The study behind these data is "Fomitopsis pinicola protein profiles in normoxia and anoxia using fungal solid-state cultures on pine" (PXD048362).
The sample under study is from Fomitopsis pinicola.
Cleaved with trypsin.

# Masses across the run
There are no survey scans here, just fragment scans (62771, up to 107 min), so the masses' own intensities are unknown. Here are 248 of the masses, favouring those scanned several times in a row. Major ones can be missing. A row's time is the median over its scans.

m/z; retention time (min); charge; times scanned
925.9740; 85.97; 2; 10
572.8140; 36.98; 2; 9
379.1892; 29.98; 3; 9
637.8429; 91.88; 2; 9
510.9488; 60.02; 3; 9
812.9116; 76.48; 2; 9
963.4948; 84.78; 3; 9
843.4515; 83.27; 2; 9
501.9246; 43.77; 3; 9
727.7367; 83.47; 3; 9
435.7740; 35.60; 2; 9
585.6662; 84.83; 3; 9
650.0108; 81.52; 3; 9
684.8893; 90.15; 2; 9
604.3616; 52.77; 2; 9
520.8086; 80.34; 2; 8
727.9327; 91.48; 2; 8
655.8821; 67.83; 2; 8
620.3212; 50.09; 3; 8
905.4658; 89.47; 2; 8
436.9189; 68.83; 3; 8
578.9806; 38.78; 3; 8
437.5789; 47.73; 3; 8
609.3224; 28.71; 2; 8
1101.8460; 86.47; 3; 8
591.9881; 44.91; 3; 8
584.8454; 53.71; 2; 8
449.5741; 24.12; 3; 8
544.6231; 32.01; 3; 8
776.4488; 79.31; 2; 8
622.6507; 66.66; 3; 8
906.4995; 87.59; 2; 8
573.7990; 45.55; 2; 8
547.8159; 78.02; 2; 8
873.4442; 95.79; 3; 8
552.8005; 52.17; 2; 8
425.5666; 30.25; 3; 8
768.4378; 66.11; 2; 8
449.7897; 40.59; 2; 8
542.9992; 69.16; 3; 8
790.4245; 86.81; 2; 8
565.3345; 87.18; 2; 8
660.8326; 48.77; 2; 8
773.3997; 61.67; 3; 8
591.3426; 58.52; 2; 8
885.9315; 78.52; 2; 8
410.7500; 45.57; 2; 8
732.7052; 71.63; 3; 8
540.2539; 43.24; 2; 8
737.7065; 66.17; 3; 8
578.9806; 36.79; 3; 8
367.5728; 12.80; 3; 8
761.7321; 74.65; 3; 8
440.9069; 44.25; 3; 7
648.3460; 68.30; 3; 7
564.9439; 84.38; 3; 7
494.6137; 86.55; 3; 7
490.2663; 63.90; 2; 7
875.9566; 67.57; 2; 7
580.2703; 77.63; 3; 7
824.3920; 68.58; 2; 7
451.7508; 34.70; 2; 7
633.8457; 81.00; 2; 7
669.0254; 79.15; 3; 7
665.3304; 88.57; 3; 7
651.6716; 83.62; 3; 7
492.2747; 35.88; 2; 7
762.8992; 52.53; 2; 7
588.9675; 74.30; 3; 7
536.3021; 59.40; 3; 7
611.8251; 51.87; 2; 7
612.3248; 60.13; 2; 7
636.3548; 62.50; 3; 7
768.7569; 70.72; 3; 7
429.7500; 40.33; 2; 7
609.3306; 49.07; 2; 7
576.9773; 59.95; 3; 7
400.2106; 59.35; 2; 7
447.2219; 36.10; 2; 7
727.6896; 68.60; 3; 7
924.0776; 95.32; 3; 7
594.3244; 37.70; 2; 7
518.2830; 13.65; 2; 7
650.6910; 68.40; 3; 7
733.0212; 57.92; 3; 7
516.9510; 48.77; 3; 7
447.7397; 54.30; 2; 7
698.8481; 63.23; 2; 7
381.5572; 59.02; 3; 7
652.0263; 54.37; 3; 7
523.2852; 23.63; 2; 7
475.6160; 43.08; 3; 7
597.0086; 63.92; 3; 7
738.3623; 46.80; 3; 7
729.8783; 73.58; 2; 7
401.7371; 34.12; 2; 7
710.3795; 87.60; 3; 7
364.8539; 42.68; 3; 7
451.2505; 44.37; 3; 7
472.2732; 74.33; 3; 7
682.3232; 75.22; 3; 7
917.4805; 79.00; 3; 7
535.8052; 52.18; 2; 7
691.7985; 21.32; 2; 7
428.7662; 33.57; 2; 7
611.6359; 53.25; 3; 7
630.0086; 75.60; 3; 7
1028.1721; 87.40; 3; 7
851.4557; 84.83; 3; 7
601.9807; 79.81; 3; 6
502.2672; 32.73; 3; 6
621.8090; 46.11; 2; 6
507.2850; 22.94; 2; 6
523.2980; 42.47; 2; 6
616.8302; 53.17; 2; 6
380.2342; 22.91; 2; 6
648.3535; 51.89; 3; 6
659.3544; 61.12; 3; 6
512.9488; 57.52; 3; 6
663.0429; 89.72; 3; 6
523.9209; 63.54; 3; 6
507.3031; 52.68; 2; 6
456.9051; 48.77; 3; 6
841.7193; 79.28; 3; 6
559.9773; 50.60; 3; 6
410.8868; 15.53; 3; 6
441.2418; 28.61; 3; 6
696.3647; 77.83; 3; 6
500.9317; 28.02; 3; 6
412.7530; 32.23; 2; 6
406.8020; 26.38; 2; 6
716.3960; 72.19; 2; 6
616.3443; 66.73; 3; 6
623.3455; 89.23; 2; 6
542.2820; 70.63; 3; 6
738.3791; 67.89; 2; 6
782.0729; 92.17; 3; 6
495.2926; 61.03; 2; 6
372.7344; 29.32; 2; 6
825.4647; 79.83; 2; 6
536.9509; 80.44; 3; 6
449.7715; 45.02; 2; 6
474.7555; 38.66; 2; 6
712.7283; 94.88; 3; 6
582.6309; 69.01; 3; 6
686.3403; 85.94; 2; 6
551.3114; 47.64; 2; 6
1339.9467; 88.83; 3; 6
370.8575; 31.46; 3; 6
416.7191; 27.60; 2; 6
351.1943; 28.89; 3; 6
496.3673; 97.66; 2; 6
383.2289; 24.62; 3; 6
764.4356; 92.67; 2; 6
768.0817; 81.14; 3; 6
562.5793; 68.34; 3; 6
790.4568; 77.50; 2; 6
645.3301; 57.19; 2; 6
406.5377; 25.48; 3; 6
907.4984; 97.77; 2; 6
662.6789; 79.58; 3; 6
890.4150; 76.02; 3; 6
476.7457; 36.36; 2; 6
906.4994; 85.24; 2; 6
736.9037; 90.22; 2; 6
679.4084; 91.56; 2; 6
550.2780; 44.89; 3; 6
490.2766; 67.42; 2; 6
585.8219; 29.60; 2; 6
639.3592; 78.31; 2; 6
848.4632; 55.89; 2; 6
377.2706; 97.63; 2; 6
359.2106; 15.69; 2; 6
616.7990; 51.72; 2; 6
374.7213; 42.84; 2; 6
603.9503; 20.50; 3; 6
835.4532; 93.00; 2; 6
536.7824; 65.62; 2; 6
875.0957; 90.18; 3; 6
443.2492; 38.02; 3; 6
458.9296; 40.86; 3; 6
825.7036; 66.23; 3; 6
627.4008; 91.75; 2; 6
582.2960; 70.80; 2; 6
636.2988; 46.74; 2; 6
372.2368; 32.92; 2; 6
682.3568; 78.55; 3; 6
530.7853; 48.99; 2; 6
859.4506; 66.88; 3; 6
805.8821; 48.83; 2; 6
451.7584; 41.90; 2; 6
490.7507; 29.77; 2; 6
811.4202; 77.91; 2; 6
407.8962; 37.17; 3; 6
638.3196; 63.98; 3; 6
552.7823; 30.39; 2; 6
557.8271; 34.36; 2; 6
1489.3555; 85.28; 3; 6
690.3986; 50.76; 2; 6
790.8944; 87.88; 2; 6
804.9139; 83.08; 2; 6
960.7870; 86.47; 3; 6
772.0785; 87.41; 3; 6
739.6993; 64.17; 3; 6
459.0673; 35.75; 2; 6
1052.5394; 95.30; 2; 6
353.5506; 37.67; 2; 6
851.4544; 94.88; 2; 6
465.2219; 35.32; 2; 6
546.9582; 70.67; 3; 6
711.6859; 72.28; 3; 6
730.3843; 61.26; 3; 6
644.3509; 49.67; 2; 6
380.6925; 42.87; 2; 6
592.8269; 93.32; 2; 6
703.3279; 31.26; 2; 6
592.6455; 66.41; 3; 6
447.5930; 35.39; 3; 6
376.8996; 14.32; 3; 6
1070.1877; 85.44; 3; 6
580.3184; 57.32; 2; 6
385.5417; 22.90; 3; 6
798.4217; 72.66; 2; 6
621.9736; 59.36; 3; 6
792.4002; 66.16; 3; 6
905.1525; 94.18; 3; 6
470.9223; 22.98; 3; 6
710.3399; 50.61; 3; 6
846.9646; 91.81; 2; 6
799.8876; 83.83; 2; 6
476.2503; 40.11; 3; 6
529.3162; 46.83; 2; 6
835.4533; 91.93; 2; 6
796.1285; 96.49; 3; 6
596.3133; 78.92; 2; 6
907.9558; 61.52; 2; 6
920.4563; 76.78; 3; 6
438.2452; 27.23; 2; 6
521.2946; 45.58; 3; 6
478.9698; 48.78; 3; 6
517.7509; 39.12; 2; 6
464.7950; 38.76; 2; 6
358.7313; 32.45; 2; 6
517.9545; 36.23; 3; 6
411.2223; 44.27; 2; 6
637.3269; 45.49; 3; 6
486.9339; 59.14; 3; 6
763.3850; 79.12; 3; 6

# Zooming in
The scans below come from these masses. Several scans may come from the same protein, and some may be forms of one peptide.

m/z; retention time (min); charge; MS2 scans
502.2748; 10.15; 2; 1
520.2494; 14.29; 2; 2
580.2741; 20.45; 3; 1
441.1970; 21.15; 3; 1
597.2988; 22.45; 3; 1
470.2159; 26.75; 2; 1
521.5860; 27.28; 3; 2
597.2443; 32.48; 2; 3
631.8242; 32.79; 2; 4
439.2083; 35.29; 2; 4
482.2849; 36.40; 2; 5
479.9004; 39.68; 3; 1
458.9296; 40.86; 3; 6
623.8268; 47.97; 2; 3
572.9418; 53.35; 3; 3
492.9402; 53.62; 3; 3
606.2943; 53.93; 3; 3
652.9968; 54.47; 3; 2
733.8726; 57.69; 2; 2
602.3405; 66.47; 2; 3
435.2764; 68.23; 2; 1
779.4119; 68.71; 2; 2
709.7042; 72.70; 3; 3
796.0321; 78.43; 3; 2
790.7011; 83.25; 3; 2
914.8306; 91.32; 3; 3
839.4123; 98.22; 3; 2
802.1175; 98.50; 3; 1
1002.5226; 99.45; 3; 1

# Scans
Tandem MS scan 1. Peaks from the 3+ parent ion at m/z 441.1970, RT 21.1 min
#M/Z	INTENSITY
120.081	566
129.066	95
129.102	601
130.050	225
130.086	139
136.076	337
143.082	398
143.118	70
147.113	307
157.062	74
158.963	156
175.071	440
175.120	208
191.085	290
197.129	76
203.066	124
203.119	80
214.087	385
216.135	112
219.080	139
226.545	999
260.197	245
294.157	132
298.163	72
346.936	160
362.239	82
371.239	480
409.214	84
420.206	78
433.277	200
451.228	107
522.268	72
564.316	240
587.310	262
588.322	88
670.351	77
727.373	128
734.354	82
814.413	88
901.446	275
Assignments: 129.102 -> y1-H2O; 130.086 -> y1-NH3; 136.076 -> immonium Y; 147.113 -> y1; 175.071 -> a2; 203.066 -> b2; 362.239 -> y3; 433.277 -> y4; 451.228 -> y8^2+; 564.316 -> y5; 814.413 -> y7; 901.446 -> y8
Shortlist:
  DSSMSSYMASKK, probability 99%

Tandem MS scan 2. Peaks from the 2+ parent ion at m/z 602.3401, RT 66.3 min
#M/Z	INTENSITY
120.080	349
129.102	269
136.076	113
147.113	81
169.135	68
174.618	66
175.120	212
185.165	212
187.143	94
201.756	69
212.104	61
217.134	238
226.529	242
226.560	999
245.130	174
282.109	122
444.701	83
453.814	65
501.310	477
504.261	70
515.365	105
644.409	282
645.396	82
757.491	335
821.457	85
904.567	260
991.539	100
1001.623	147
Assignments: 120.080 -> immonium F; 175.120 -> y1; 217.134 -> int(PF-CO); 245.130 -> int(PF); 282.109 -> b3-H2O; 501.310 -> y8^2+; 515.365 -> y4; 644.409 -> y5; 757.491 -> y6; 904.567 -> y7; 1001.623 -> y8
Shortlist:
  DSPFLEVLKR, probability 99%

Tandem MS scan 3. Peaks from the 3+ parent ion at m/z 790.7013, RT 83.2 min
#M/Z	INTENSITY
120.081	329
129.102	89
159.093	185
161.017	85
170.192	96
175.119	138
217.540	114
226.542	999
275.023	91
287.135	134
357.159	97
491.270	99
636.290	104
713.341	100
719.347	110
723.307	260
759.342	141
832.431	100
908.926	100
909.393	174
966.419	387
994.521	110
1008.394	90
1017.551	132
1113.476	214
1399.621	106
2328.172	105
Assignments: 120.081 -> immonium F; 159.093 -> immonium W; 175.119 -> y1; 287.135 -> y2-NH3; 357.159 -> int(PC(+57.02)V); 636.290 -> y5; 723.307 -> y6; 759.342 -> b7; 909.393 -> y7; 966.419 -> y8; 1113.476 -> y9; 1399.621 -> y12
Shortlist:
  ISDSPC(+57.02)VLVTGQFGWSSNMER, probability 90%

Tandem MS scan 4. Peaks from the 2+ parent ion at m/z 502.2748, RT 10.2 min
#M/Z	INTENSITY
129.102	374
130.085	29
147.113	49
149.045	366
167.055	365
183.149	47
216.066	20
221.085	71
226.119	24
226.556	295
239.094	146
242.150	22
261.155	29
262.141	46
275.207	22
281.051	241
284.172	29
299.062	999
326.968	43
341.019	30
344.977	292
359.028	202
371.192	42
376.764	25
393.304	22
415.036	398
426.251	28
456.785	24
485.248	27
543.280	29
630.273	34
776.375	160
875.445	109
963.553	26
Assignments: 129.102 -> y1-H2O; 130.085 -> y1-NH3; 147.113 -> y1; 262.141 -> y2; 543.280 -> b5; 776.375 -> y7; 875.445 -> y8
Shortlist:
  KVAEDKADK, probability 90%

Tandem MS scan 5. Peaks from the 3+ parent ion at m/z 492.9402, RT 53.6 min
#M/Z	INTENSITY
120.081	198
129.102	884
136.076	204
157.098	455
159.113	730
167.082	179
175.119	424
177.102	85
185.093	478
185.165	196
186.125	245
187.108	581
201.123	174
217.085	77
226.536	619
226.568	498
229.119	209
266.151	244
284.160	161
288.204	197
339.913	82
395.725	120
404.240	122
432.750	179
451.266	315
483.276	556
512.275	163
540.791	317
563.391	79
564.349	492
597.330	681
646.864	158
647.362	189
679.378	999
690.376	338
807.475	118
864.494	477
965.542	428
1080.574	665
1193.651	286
Assignments: 136.076 -> immonium Y; 157.098 -> a2; 159.113 -> int(SV-CO); 167.082 -> b2-H2O; 175.119 -> y1; 185.093 -> b2; 186.125 -> int(GK); 187.108 -> int(SV); 201.123 -> int(LD-CO); 229.119 -> int(LD); 266.151 -> b3-H2O; 284.160 -> b3; 288.204 -> y2; 395.725 -> y6-NH3^2+; 404.240 -> y6^2+; 432.750 -> y7^2+; 451.266 -> y3; 483.276 -> y8^2+; 512.275 -> b5; 540.791 -> y9^2+; 564.349 -> y4; 597.330 -> y10^2+; 646.864 -> y11^2+; 647.362 -> y11^2+ iso1; 679.378 -> y5; 690.376 -> y12^2+; 807.475 -> y6; 864.494 -> y7; 965.542 -> y8; 1080.574 -> y9; 1193.651 -> y10
Shortlist:
  PSVLDTGKDLYIR, probability 99%

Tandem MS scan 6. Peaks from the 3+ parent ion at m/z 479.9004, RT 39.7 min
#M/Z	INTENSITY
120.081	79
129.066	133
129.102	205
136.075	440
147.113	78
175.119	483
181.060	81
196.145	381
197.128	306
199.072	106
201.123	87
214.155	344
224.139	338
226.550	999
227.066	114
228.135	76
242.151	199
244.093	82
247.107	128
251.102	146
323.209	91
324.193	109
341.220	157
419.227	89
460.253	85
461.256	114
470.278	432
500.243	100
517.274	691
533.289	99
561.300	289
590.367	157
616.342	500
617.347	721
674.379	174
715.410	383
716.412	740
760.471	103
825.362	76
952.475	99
Assignments: 136.075 -> immonium Y; 175.119 -> y1; 227.066 -> b2-H2O; 419.227 -> y6^2+; 533.289 -> y8^2+; 561.300 -> y4; 674.379 -> y5; 952.475 -> y7
Shortlist:
  EDQLDYLEEKR, probability 99%
Looks chimeric with: QLVVGGLDR (2+), giving 242.151 -> b2; 341.220 -> b3; 460.253 -> y4; 517.274 -> y5; 616.342 -> y6; 715.410 -> y7

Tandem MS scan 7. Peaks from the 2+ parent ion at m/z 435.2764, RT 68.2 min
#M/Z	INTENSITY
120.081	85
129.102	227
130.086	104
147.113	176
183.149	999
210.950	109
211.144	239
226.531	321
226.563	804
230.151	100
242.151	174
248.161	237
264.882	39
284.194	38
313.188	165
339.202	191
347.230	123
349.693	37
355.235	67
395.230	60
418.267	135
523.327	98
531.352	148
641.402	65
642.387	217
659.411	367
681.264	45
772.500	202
Assignments: 129.102 -> y1-H2O; 130.086 -> y1-NH3; 147.113 -> y1; 183.149 -> a2; 211.144 -> b2; 230.151 -> y2-H2O; 242.151 -> int(IQ); 248.161 -> y2; 313.188 -> int(QLA); 339.202 -> b3; 347.230 -> y3; 355.235 -> int(IQL); 418.267 -> y4; 523.327 -> b5; 531.352 -> y5; 641.402 -> y6-H2O; 642.387 -> y6-NH3; 659.411 -> y6; 772.500 -> y7
Shortlist:
  PIQLAVTK, probability 99%

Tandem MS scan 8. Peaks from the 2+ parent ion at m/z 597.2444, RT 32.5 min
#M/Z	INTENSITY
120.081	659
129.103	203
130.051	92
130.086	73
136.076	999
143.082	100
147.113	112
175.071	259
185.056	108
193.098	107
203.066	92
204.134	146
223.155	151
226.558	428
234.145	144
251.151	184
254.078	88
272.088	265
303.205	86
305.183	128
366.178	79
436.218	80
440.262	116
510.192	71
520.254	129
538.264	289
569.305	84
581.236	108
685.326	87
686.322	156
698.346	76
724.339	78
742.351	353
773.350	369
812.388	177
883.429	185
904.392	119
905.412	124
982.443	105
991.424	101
Relative to scan 1, the neutral mass is about 128.09 Da lighter. Shared peaks include that scan's b2 and y1. Moved by the same mass: that scan's y3 to 234.145 (y2 here), y4 to 305.183 (y3 here), y5 to 436.218 (y4 here), y7 to 686.322 (y6 here), y8 to 773.350 (y7 here).
Assignments: 129.103 -> y1-H2O; 130.086 -> y1-NH3; 136.076 -> immonium Y; 147.113 -> y1; 175.071 -> a2; 185.056 -> b2-H2O; 203.066 -> b2; 234.145 -> y2; 272.088 -> b3-H2O; 305.183 -> y3; 436.218 -> y4; 686.322 -> y6; 773.350 -> y7; 904.392 -> y8; 991.424 -> y9
Shortlist:
  DSSMSSYMASK, probability 99%
Looks chimeric with: HLDTAFGYANEEHVGK (3+), giving 204.134 -> y2; 251.151 -> b2; 303.205 -> y3; 366.178 -> b3; 440.262 -> y4; 538.264 -> b5; 569.305 -> y5; 698.346 -> y6; 742.351 -> b7; 812.388 -> y7; 883.429 -> y8; 905.412 -> b8

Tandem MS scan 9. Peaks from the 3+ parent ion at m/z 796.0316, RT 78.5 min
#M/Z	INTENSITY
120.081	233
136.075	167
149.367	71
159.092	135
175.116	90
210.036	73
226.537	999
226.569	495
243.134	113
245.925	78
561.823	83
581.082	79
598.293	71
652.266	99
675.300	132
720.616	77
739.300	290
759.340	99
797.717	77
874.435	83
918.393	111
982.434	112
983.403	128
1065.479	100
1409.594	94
Relative to scan 3, the neutral mass is about 15.99 Da heavier. The peaks in common include that scan's b7 and y1. Moved by the same mass: scan 3's y5 to 652.266, y6 to 739.300.
Assignments: 120.081 -> immonium F; 159.092 -> immonium W; 175.116 -> y1; 652.266 -> y5; 739.300 -> y6; 759.340 -> b7; 1065.479 -> y9-CH4SO
Shortlist:
  ISDSPC(+57.02)VLVTGQFGWSSNM(+15.99)ER, probability 60%
  another sequence or form, probability 40%

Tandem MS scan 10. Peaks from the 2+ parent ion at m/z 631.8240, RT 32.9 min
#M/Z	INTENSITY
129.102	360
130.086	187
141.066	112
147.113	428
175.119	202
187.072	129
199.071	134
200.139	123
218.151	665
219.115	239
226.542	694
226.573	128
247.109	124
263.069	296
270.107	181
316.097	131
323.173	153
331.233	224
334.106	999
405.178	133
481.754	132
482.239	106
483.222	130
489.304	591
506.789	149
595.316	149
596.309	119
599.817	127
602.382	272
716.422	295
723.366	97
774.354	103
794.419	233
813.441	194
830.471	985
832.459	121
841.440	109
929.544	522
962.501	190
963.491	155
Assignments: 129.102 -> y1-H2O; 130.086 -> y1-NH3; 147.113 -> y1; 187.072 -> b2; 200.139 -> y2-H2O; 218.151 -> y2; 219.115 -> int(M(+15.99)V-CO); 247.109 -> int(M(+15.99)V); 263.069 -> int(DM(+15.99)); 270.107 -> b3-CH4SO; 316.097 -> b3-H2O; 331.233 -> y3; 334.106 -> b3; 483.222 -> b5-CH4SO; 489.304 -> y5; 596.309 -> y11^2+; 602.382 -> y6; 716.422 -> y7; 774.354 -> b7; 813.441 -> y8-NH3; 830.471 -> y8; 929.544 -> y9
Shortlist:
  ADM(+15.99)VNNLGTIAK, probability 99%

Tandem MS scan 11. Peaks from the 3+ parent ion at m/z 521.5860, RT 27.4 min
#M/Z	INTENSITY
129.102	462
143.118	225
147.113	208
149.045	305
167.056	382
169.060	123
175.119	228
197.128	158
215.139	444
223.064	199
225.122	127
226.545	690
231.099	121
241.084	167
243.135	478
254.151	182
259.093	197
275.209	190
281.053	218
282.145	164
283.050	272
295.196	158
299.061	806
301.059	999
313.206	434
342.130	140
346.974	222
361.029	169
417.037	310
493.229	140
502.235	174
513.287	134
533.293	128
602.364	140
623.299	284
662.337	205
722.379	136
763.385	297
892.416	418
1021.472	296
Assignments: 129.102 -> y1-H2O; 147.113 -> y1; 169.060 -> b2-H2O; 275.209 -> y2; 282.145 -> b3-H2O; 502.235 -> y8-H2O^2+; 533.293 -> y4; 623.299 -> y10-H2O^2+; 662.337 -> y5; 763.385 -> y6; 1021.472 -> y8
Shortlist:
  EGLELEETEEEKK, probability 99%

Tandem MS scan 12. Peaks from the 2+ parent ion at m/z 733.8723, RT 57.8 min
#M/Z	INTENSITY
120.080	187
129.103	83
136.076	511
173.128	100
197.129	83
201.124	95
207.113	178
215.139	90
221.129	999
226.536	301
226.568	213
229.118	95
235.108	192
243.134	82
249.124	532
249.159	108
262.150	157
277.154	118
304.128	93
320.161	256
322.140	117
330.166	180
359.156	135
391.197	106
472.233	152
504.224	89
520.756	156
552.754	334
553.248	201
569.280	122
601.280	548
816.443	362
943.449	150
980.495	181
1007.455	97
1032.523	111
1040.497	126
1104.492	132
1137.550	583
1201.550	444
Assignments: 129.103 -> y1-H2O; 136.076 -> immonium Y; 207.113 -> a2; 235.108 -> b2; 304.128 -> b3-H2O; 322.140 -> b3; 816.443 -> y8; 1032.523 -> y10
Shortlist:
  YASLTDPSVLDTGK, probability 90%
Looks chimeric with: TFAATDIYLPPPM(+15.99)EKDESR (3+), giving 249.124 -> b2; 262.150 -> y2; 320.161 -> b3; 391.197 -> b4; 1104.492 -> y9; 1201.550 -> y10

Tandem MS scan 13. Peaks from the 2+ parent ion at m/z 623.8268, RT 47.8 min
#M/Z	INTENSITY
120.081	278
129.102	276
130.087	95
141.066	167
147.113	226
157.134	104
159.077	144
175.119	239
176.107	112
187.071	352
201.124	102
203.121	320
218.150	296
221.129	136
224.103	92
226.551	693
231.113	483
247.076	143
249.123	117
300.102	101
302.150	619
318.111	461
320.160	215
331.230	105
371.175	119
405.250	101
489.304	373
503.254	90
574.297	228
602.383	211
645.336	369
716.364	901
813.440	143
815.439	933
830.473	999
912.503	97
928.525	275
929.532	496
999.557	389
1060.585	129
Relative to scan 10, this peptide measures about 15.99 Da lighter. Shared peaks include that scan's b2, y1, y2, y3, y5, y6, y8 and y9. Shifted by that mass: scan 10's b3 to 318.111.
Assignments: 129.102 -> y1-H2O; 130.087 -> y1-NH3; 147.113 -> y1; 159.077 -> a2; 187.071 -> b2; 201.124 -> y2-NH3; 218.150 -> y2; 300.102 -> b3-H2O; 318.111 -> b3; 331.230 -> y3; 489.304 -> y5; 602.383 -> y6; 813.440 -> y8-NH3; 830.473 -> y8; 912.503 -> y9-NH3; 929.532 -> y9; 1060.585 -> y10
Shortlist:
  ADMVNNLGTIAK, probability 99%
Looks chimeric with: FTALVAAAQAER (2+), giving 175.119 -> y1; 249.123 -> b2; 320.160 -> b3; 503.254 -> y4; 574.297 -> y5; 645.336 -> y6; 716.364 -> y7; 815.439 -> y8; 928.525 -> y9; 999.557 -> y10

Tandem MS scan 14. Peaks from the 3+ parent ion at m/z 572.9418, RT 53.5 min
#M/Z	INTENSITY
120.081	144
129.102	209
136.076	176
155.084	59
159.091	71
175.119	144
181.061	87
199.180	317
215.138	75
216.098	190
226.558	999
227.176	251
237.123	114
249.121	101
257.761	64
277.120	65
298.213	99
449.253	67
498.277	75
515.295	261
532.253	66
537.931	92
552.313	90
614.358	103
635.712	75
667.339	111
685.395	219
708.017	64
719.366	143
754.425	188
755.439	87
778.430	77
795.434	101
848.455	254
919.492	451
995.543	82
Assignments: 136.076 -> immonium Y; 175.119 -> y1; 216.098 -> b2; 498.277 -> y8^2+; 552.313 -> y4; 667.339 -> y5; 795.434 -> y6; 995.543 -> y8
Shortlist:
  SQEEM(+15.99)TSLKDYITR, probability 90%

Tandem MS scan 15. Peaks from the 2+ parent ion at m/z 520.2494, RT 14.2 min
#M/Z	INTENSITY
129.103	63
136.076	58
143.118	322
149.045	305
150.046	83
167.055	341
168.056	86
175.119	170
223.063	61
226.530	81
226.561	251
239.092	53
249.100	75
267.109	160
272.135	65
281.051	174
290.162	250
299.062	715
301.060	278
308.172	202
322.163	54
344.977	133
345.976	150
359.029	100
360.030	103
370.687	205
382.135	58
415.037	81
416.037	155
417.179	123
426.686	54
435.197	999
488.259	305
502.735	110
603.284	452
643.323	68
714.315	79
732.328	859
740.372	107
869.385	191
Assignments: 143.118 -> a2; 175.119 -> y1; 249.100 -> int(HE-H2O); 267.109 -> int(HE); 272.135 -> y2-NH3; 290.162 -> b3-H2O; 308.172 -> b3; 382.135 -> int(HED); 426.686 -> y7-NH3^2+; 435.197 -> y7^2+; 488.259 -> y4; 603.284 -> y5; 714.315 -> y6-H2O; 732.328 -> y6; 869.385 -> y7
Shortlist:
  GIHEDAQNR, probability 99%

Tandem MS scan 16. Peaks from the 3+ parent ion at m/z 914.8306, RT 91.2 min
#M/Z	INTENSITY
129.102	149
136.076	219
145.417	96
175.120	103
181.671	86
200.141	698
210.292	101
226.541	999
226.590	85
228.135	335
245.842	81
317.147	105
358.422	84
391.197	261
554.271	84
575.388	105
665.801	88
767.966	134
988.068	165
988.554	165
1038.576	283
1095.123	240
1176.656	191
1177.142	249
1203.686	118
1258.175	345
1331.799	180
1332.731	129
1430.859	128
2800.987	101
Assignments: 136.076 -> immonium Y; 175.120 -> y1; 200.141 -> a2; 228.135 -> b2; 391.197 -> b3; 554.271 -> b4; 988.068 -> y18^2+; 1038.576 -> y19^2+; 1095.123 -> y20^2+; 1176.656 -> y21^2+; 1203.686 -> y10; 1258.175 -> y22^2+; 1331.799 -> y11; 1430.859 -> y12
Shortlist:
  NIYYLTGESLSAVKDSPFLEVLKR, probability 90%

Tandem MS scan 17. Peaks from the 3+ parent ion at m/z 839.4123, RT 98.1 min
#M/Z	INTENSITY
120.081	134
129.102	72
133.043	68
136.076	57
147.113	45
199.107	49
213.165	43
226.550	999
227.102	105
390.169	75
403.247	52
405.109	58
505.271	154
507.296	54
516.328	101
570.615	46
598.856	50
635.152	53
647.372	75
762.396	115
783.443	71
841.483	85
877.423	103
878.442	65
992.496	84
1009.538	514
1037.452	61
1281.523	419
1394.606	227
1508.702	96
Assignments: 120.081 -> b2-NH3^2+; 129.102 -> y1-H2O; 133.043 -> immonium C(cam); 136.076 -> immonium Y; 147.113 -> y1; 199.107 -> int(PE-CO); 227.102 -> int(PE); 390.169 -> int(PEY); 403.247 -> b3; 405.109 -> int(DC(+57.02)E); 505.271 -> y8^2+; 507.296 -> y4; 516.328 -> b4; 647.372 -> b5; 762.396 -> b6; 783.443 -> y6; 877.423 -> b7; 1009.538 -> y8; 1037.452 -> b8; 1281.523 -> b10; 1394.606 -> b11
Shortlist:
  RVFIMDDC(+57.02)EDLIPEYLNFVK, probability 99%

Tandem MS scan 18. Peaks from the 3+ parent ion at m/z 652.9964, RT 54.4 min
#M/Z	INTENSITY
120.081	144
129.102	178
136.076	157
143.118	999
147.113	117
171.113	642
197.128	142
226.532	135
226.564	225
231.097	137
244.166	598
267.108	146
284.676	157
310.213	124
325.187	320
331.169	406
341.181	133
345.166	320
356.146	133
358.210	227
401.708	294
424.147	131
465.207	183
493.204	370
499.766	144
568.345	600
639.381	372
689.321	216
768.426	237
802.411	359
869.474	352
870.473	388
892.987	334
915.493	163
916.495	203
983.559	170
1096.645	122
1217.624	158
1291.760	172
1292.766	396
Assignments: 120.081 -> immonium F; 136.076 -> immonium Y
Shortlist:
  LFMKEDQLDYLEEKR, probability 60%
  another sequence or form, probability 40%
Looks chimeric with: VAPEEHPVLLTEAPLNPK (3+), giving 147.113 -> y1; 171.113 -> b2; 244.166 -> y2; 358.210 -> y3; 568.345 -> y5; 639.381 -> y6; 768.426 -> y7; 869.474 -> y8; 1291.760 -> y12

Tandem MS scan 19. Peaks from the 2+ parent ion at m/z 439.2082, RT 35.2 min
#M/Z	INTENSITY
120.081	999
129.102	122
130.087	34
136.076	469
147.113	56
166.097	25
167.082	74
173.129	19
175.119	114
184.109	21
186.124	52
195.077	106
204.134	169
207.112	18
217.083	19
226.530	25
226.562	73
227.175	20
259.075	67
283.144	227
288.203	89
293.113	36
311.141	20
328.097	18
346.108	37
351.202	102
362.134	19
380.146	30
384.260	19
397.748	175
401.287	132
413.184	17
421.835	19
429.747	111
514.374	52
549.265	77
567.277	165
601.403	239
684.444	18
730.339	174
Assignments: 120.081 -> immonium F; 129.102 -> y1-H2O; 130.087 -> y1-NH3; 136.076 -> immonium Y; 147.113 -> y1; 186.124 -> y2-H2O; 204.134 -> y2; 217.083 -> int(ES); 283.144 -> a2; 293.113 -> int(YE); 311.141 -> b2; 351.202 -> y3; 362.134 -> int(YES-H2O); 380.146 -> int(YES); 549.265 -> y5-H2O; 567.277 -> y5; 730.339 -> y6
Shortlist:
  FYESFGK, probability 99%

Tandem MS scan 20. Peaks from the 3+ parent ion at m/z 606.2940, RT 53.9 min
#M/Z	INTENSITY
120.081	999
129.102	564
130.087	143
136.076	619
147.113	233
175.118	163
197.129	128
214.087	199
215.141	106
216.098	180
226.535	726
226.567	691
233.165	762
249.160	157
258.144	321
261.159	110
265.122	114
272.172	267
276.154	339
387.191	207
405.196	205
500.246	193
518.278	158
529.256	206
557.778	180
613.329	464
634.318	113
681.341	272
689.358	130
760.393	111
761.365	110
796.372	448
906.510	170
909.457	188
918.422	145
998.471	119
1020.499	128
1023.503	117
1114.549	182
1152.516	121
Assignments: 120.081 -> immonium F; 129.102 -> y1-H2O; 130.087 -> y1-NH3; 136.076 -> immonium Y; 147.113 -> y1; 233.165 -> a2; 258.144 -> y2-H2O; 261.159 -> b2; 276.154 -> y2; 387.191 -> y3-H2O; 405.196 -> y3; 518.278 -> y4; 681.341 -> y5; 796.372 -> y6; 909.457 -> y7; 1020.499 -> y8-NH3
Shortlist:
  LFM(+15.99)KEDQLDYLEEK, probability 99%

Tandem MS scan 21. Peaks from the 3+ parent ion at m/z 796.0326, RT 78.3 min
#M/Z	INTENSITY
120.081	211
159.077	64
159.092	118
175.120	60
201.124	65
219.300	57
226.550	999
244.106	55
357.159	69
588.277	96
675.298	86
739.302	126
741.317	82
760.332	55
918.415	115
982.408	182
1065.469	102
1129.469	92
Compared with scan 3, this peptide measures about 15.99 Da heavier. Shared peaks include scan 3's y1. Shifted by that mass: scan 3's y6 to 739.302, y8 to 982.408, y9 to 1129.469.
Assignments: 120.081 -> immonium F; 159.092 -> immonium W; 175.120 -> y1; 201.124 -> b2; 357.159 -> int(PC(+57.02)V); 588.277 -> y5-CH4SO; 739.302 -> y6; 918.415 -> y8-CH4SO; 982.408 -> y8; 1129.469 -> y9
Shortlist:
  ISDSPC(+57.02)VLVTGQFGWSSNM(+15.99)ER, probability 90%

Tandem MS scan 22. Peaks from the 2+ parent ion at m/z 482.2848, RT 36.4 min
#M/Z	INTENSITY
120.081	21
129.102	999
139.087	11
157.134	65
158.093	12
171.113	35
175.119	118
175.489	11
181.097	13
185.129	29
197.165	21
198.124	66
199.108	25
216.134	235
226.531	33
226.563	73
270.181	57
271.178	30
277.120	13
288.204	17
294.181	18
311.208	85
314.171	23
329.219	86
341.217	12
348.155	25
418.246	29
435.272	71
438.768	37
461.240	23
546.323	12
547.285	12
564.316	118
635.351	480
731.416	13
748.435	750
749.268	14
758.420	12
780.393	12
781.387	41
Assignments: 120.081 -> immonium F; 157.134 -> int(LA-CO); 158.093 -> y1-NH3; 175.119 -> y1; 185.129 -> int(LA); 198.124 -> b2-H2O; 199.108 -> b2-NH3; 216.134 -> b2; 271.178 -> y2-NH3; 277.120 -> int(EF); 288.204 -> y2; 311.208 -> b3-H2O; 314.171 -> int(LAE); 329.219 -> b3; 348.155 -> int(AEF); 418.246 -> y3-NH3; 435.272 -> y3; 438.768 -> y7^2+; 461.240 -> int(LAEF); 547.285 -> y4-NH3; 564.316 -> y4; 635.351 -> y5; 731.416 -> y6-NH3; 748.435 -> y6
Shortlist:
  SKLAEFLR, probability 99%

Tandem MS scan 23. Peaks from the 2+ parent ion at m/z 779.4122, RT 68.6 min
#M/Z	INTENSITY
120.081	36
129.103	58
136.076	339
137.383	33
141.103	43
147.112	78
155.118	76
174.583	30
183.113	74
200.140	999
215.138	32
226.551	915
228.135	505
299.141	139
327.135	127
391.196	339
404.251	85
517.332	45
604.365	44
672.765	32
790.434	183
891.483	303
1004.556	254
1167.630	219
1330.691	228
Assignments: 129.103 -> y1-H2O; 136.076 -> immonium Y; 147.112 -> y1; 200.140 -> a2; 215.138 -> int(LT); 228.135 -> b2; 299.141 -> int(YY-CO); 327.135 -> int(YY); 391.196 -> b3; 404.251 -> y4; 517.332 -> y5; 604.365 -> y6; 790.434 -> y8; 891.483 -> y9; 1004.556 -> y10; 1167.630 -> y11; 1330.691 -> y12
Shortlist:
  NIYYLTGESLSAVK, probability 99%

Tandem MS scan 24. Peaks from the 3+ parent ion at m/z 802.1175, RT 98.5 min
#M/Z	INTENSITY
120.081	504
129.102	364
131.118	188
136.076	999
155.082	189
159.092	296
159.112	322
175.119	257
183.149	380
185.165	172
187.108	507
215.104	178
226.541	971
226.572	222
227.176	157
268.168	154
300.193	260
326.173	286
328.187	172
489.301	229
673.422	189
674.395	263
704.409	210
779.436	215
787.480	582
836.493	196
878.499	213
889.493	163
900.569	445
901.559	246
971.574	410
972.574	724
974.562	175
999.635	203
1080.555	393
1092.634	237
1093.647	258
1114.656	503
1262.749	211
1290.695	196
Assignments: 120.081 -> immonium F; 129.102 -> y1-H2O; 136.076 -> immonium Y; 326.173 -> int(DPI); 328.187 -> int(LVD); 489.301 -> y4; 673.422 -> y6; 674.395 -> b6; 787.480 -> b7; 836.493 -> y7; 900.569 -> b8; 999.635 -> b9; 1080.555 -> y9; 1114.656 -> b10; 1290.695 -> y11
Shortlist:
  KGFEVLLLVDPIDEYAITQLK, probability 90%

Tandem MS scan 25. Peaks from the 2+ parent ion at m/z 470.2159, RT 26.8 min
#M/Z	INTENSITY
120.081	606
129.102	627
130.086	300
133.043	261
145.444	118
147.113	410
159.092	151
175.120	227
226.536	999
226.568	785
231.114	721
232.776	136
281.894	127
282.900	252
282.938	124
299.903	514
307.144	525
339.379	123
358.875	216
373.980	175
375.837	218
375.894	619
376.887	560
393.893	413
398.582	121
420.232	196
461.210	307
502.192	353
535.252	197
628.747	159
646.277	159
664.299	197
Assignments: 120.081 -> immonium F; 129.102 -> y1-H2O; 130.086 -> y1-NH3; 133.043 -> immonium C(cam); 147.113 -> y1; 307.144 -> y2; 420.232 -> y3; 461.210 -> precursor-H2O^2+; 502.192 -> b4-H2O; 535.252 -> y4; 664.299 -> y5
Shortlist:
  QFEDLC(+57.02)K, probability 99%

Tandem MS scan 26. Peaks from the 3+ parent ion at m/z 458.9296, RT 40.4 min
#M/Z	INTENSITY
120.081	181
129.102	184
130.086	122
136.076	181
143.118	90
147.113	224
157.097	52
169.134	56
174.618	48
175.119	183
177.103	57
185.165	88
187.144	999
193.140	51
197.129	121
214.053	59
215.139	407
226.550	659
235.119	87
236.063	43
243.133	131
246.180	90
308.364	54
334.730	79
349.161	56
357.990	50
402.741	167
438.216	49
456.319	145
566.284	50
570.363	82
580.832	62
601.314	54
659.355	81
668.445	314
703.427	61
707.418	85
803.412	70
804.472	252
Assignments: 129.102 -> y1-H2O; 130.086 -> y1-NH3; 147.113 -> y1; 187.144 -> a2; 197.129 -> b2-H2O; 215.139 -> b2; 235.119 -> int(PH); 243.133 -> int(LE); 246.180 -> y2; 349.161 -> int(NPH); 402.741 -> y7^2+; 456.319 -> y4; 570.363 -> y5; 580.832 -> y10^2+; 707.418 -> y6; 804.472 -> y7
Shortlist:
  TLELNPHNPIVK, probability 99%

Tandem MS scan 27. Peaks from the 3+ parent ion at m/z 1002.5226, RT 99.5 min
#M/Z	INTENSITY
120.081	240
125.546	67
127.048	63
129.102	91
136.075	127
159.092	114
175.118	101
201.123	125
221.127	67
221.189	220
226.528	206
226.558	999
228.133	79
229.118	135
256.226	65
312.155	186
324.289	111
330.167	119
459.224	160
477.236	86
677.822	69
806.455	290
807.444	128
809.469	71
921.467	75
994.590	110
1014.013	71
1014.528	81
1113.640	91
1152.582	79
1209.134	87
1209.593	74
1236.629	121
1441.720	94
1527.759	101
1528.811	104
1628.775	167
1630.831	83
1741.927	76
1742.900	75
Assignments: 120.081 -> immonium F; 175.118 -> y1; 201.123 -> a2; 229.118 -> b2; 312.155 -> b3-H2O; 330.167 -> b3; 459.224 -> b4-H2O; 477.236 -> b4; 806.455 -> y7; 921.467 -> y8; 1014.013 -> y19^2+; 1236.629 -> y11; 1527.759 -> y14; 1628.775 -> y15
Shortlist:
  DLTFLLFETALLTSGFSLDDPTSFAKR, probability 90%

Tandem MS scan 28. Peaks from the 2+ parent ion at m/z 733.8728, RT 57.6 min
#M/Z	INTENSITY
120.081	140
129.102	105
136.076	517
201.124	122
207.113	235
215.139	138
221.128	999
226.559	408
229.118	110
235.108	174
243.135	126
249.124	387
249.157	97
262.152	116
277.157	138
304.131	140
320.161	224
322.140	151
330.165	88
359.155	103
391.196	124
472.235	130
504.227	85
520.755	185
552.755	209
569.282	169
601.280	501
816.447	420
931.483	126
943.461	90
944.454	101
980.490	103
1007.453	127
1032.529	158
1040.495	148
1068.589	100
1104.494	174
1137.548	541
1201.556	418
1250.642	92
Same precursor as scan 12 and at about the same time. The peaks in common include scan 12's b2, b3, y8 and y10.
Assignments: 129.102 -> y1-H2O; 136.076 -> immonium Y; 207.113 -> a2; 235.108 -> b2; 304.131 -> b3-H2O; 322.140 -> b3; 330.165 -> int(LTD); 816.447 -> y8; 931.483 -> y9; 1032.529 -> y10
Shortlist:
  YASLTDPSVLDTGK, probability 90%
Looks chimeric with: TFAATDIYLPPPM(+15.99)EKDESR (3+), giving 249.124 -> b2; 262.152 -> y2; 320.161 -> b3; 391.196 -> b4; 1007.453 -> y8; 1104.494 -> y9; 1201.556 -> y10

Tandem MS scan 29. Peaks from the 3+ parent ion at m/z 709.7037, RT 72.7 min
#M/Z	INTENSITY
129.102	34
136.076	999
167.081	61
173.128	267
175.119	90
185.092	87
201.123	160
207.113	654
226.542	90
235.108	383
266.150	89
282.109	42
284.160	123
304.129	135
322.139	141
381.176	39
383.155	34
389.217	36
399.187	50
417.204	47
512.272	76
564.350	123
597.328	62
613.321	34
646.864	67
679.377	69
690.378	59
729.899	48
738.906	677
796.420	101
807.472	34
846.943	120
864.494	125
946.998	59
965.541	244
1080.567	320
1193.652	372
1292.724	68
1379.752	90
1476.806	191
Compared with scan 5, this peptide measures about 650.29 Da heavier. The peaks in common include scan 5's y6, y7, y8, y9, y10, y10^2+, y11^2+ and y12^2+.
Assignments: 136.076 -> immonium Y; 167.081 -> int(PS-H2O); 173.128 -> int(SL-CO); 175.119 -> y1; 185.092 -> int(PS); 201.123 -> int(SL); 207.113 -> a2; 235.108 -> b2; 266.150 -> int(PSV-H2O); 284.160 -> int(PSV); 304.129 -> b3-H2O; 322.139 -> b3; 399.187 -> int(DPSV); 512.272 -> int(PSVLD); 564.350 -> y4; 597.328 -> y10^2+; 613.321 -> int(PSVLDT); 646.864 -> y11^2+; 679.377 -> y5; 690.378 -> y12^2+; 729.899 -> y13-H2O^2+; 738.906 -> y13^2+; 796.420 -> y14^2+; 807.472 -> y6; 846.943 -> y15^2+; 864.494 -> y7; 946.998 -> y17^2+; 965.541 -> y8; 1080.567 -> y9; 1193.652 -> y10; 1292.724 -> y11; 1379.752 -> y12; 1476.806 -> y13
Shortlist:
  YASLTDPSVLDTGKDLYIR, probability 99%

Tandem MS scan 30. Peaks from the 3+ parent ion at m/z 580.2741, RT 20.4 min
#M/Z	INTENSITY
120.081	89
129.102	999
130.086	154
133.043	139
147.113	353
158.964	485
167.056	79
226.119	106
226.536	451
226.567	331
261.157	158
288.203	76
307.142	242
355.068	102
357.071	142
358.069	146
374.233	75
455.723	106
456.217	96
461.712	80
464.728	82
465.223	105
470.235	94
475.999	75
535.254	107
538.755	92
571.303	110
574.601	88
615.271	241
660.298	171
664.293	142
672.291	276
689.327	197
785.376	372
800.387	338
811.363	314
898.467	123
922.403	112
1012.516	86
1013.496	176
Relative to scan 25, the neutral mass is about 799.38 Da heavier. Shared peaks include that scan's y1, y2, y4 and y5.
Assignments: 120.081 -> immonium F; 129.102 -> y1-H2O; 130.086 -> y1-NH3; 133.043 -> immonium C(cam); 147.113 -> y1; 307.142 -> y2; 455.723 -> b8-H2O^2+; 456.217 -> b8-NH3^2+; 464.728 -> b8^2+; 535.254 -> y4; 574.601 -> precursor-NH3^3+; 615.271 -> b5; 660.298 -> b11^2+; 664.293 -> y5; 672.291 -> b6; 800.387 -> b7; 811.363 -> y6; 922.403 -> y7-NH3
Shortlist:
  AREEEGKQFEDLC(+57.02)K, probability 99%

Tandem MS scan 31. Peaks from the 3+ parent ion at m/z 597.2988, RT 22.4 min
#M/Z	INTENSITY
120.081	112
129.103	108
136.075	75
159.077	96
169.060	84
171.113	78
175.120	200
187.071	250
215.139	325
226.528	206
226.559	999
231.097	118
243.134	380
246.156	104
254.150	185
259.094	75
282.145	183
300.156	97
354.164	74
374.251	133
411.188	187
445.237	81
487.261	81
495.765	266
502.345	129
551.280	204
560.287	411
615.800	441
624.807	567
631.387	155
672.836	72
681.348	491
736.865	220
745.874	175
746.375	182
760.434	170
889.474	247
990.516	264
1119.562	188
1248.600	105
Compared with scan 11, this peptide measures about 227.14 Da heavier. Shifted by that mass: that scan's y1 to 374.251 (y3 here), y2 to 502.345 (y4 here), y4 to 760.434 (y6 here), y5 to 889.474 (y7 here), y6 to 990.516 (y8 here).
Assignments: 159.077 -> a2; 169.060 -> b2-H2O; 171.113 -> int(GL); 175.120 -> y1; 187.071 -> b2; 215.139 -> int(LE-CO); 231.097 -> int(ET); 243.134 -> int(LE); 246.156 -> y2; 259.094 -> int(EE); 282.145 -> b3-H2O; 300.156 -> b3; 374.251 -> y3; 411.188 -> b4-H2O; 445.237 -> y7^2+; 495.765 -> y8^2+; 502.345 -> y4; 551.280 -> y9-H2O^2+; 560.287 -> y9^2+; 615.800 -> y10-H2O^2+; 624.807 -> y10^2+; 631.387 -> y5; 672.836 -> y11-NH3^2+; 681.348 -> y11^2+; 736.865 -> y12-H2O^2+; 745.874 -> y12^2+; 746.375 -> y12^2+ iso1; 760.434 -> y6; 889.474 -> y7; 990.516 -> y8; 1119.562 -> y9; 1248.600 -> y10
Shortlist:
  EGLELEETEEEKKAR, probability 99%

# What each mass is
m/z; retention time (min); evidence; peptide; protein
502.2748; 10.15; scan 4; KVAEDKADK; Histidine kinase/HSP90-like ATPase domain-containing protein (S8EQ62)
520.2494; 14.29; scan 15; GIHEDAQNR; Histidine kinase/HSP90-like ATPase domain-containing protein (S8EQ62)
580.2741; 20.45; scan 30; AREEEGKQFEDLC(+57.02)K; Histidine kinase/HSP90-like ATPase domain-containing protein (S8EQ62)
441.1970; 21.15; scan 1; DSSMSSYMASKK; Histidine kinase/HSP90-like ATPase domain-containing protein (S8EQ62)
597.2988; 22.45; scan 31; EGLELEETEEEKKAR; Histidine kinase/HSP90-like ATPase domain-containing protein (S8EQ62)
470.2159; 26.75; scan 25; QFEDLC(+57.02)K; Histidine kinase/HSP90-like ATPase domain-containing protein (S8EQ62)
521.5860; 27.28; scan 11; EGLELEETEEEKK; Histidine kinase/HSP90-like ATPase domain-containing protein (S8EQ62)
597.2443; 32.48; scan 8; DSSMSSYMASK; Histidine kinase/HSP90-like ATPase domain-containing protein (S8EQ62)
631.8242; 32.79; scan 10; ADM(+15.99)VNNLGTIAK; Histidine kinase/HSP90-like ATPase domain-containing protein (S8EQ62)
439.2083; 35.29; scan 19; FYESFGK; Histidine kinase/HSP90-like ATPase domain-containing protein (S8EQ62)
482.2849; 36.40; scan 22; SKLAEFLR; Histidine kinase/HSP90-like ATPase domain-containing protein (S8EQ62)
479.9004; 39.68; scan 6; EDQLDYLEEKR; Histidine kinase/HSP90-like ATPase domain-containing protein (S8EQ62)
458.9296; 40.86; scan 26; TLELNPHNPIVK; Histidine kinase/HSP90-like ATPase domain-containing protein (S8EQ62)
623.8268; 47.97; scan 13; ADMVNNLGTIAK; Histidine kinase/HSP90-like ATPase domain-containing protein (S8EQ62)
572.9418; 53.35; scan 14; SQEEM(+15.99)TSLKDYITR; Histidine kinase/HSP90-like ATPase domain-containing protein (S8EQ62)
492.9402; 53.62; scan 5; PSVLDTGKDLYIR; Histidine kinase/HSP90-like ATPase domain-containing protein (S8EQ62)
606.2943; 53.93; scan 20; LFM(+15.99)KEDQLDYLEEK; Histidine kinase/HSP90-like ATPase domain-containing protein (S8EQ62)
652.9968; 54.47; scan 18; LFMKEDQLDYLEEKR (uncertain); Histidine kinase/HSP90-like ATPase domain-containing protein (S8EQ62), if the peptide is right
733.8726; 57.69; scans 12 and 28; YASLTDPSVLDTGK; Histidine kinase/HSP90-like ATPase domain-containing protein (S8EQ62)
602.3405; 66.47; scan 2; DSPFLEVLKR; Histidine kinase/HSP90-like ATPase domain-containing protein (S8EQ62)
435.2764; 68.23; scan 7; PIQLAVTK; Histidine kinase/HSP90-like ATPase domain-containing protein (S8EQ62)
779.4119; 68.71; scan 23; NIYYLTGESLSAVK; Histidine kinase/HSP90-like ATPase domain-containing protein (S8EQ62)
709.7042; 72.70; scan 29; YASLTDPSVLDTGKDLYIR; Histidine kinase/HSP90-like ATPase domain-containing protein (S8EQ62)
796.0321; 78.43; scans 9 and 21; ISDSPC(+57.02)VLVTGQFGWSSNM(+15.99)ER; Histidine kinase/HSP90-like ATPase domain-containing protein (S8EQ62)
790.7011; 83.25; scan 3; ISDSPC(+57.02)VLVTGQFGWSSNMER; Histidine kinase/HSP90-like ATPase domain-containing protein (S8EQ62)
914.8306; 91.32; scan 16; NIYYLTGESLSAVKDSPFLEVLKR; Histidine kinase/HSP90-like ATPase domain-containing protein (S8EQ62)
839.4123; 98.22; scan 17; RVFIMDDC(+57.02)EDLIPEYLNFVK; Histidine kinase/HSP90-like ATPase domain-containing protein (S8EQ62)
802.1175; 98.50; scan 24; KGFEVLLLVDPIDEYAITQLK; Histidine kinase/HSP90-like ATPase domain-containing protein (S8EQ62)
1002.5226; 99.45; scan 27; DLTFLLFETALLTSGFSLDDPTSFAKR; Histidine kinase/HSP90-like ATPase domain-containing protein (S8EQ62)

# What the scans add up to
- Scans 1, 2, 3, 4, 5, 6, 7, 8, 10, 11, 12, 13, 14, 15, 16, 17, 19, 20, 21, 22, 23, 24, 25, 26, 27, 28, 29, 30 and 31: 26 peptides of Histidine kinase/HSP90-like ATPase domain-containing protein (FOMPIDRAFT_1109676, S8EQ62, Fomitopsis schrenkii). These scans cover residues 47-65, 87-98, 175-189, 204-211, 340-359, 410-416, 421-437, 443-456, 463-507, 520-546, 565-585, 594-617, 622-630 and 634-660 of its 702 residues. Scans 9 and 18 may belong here too.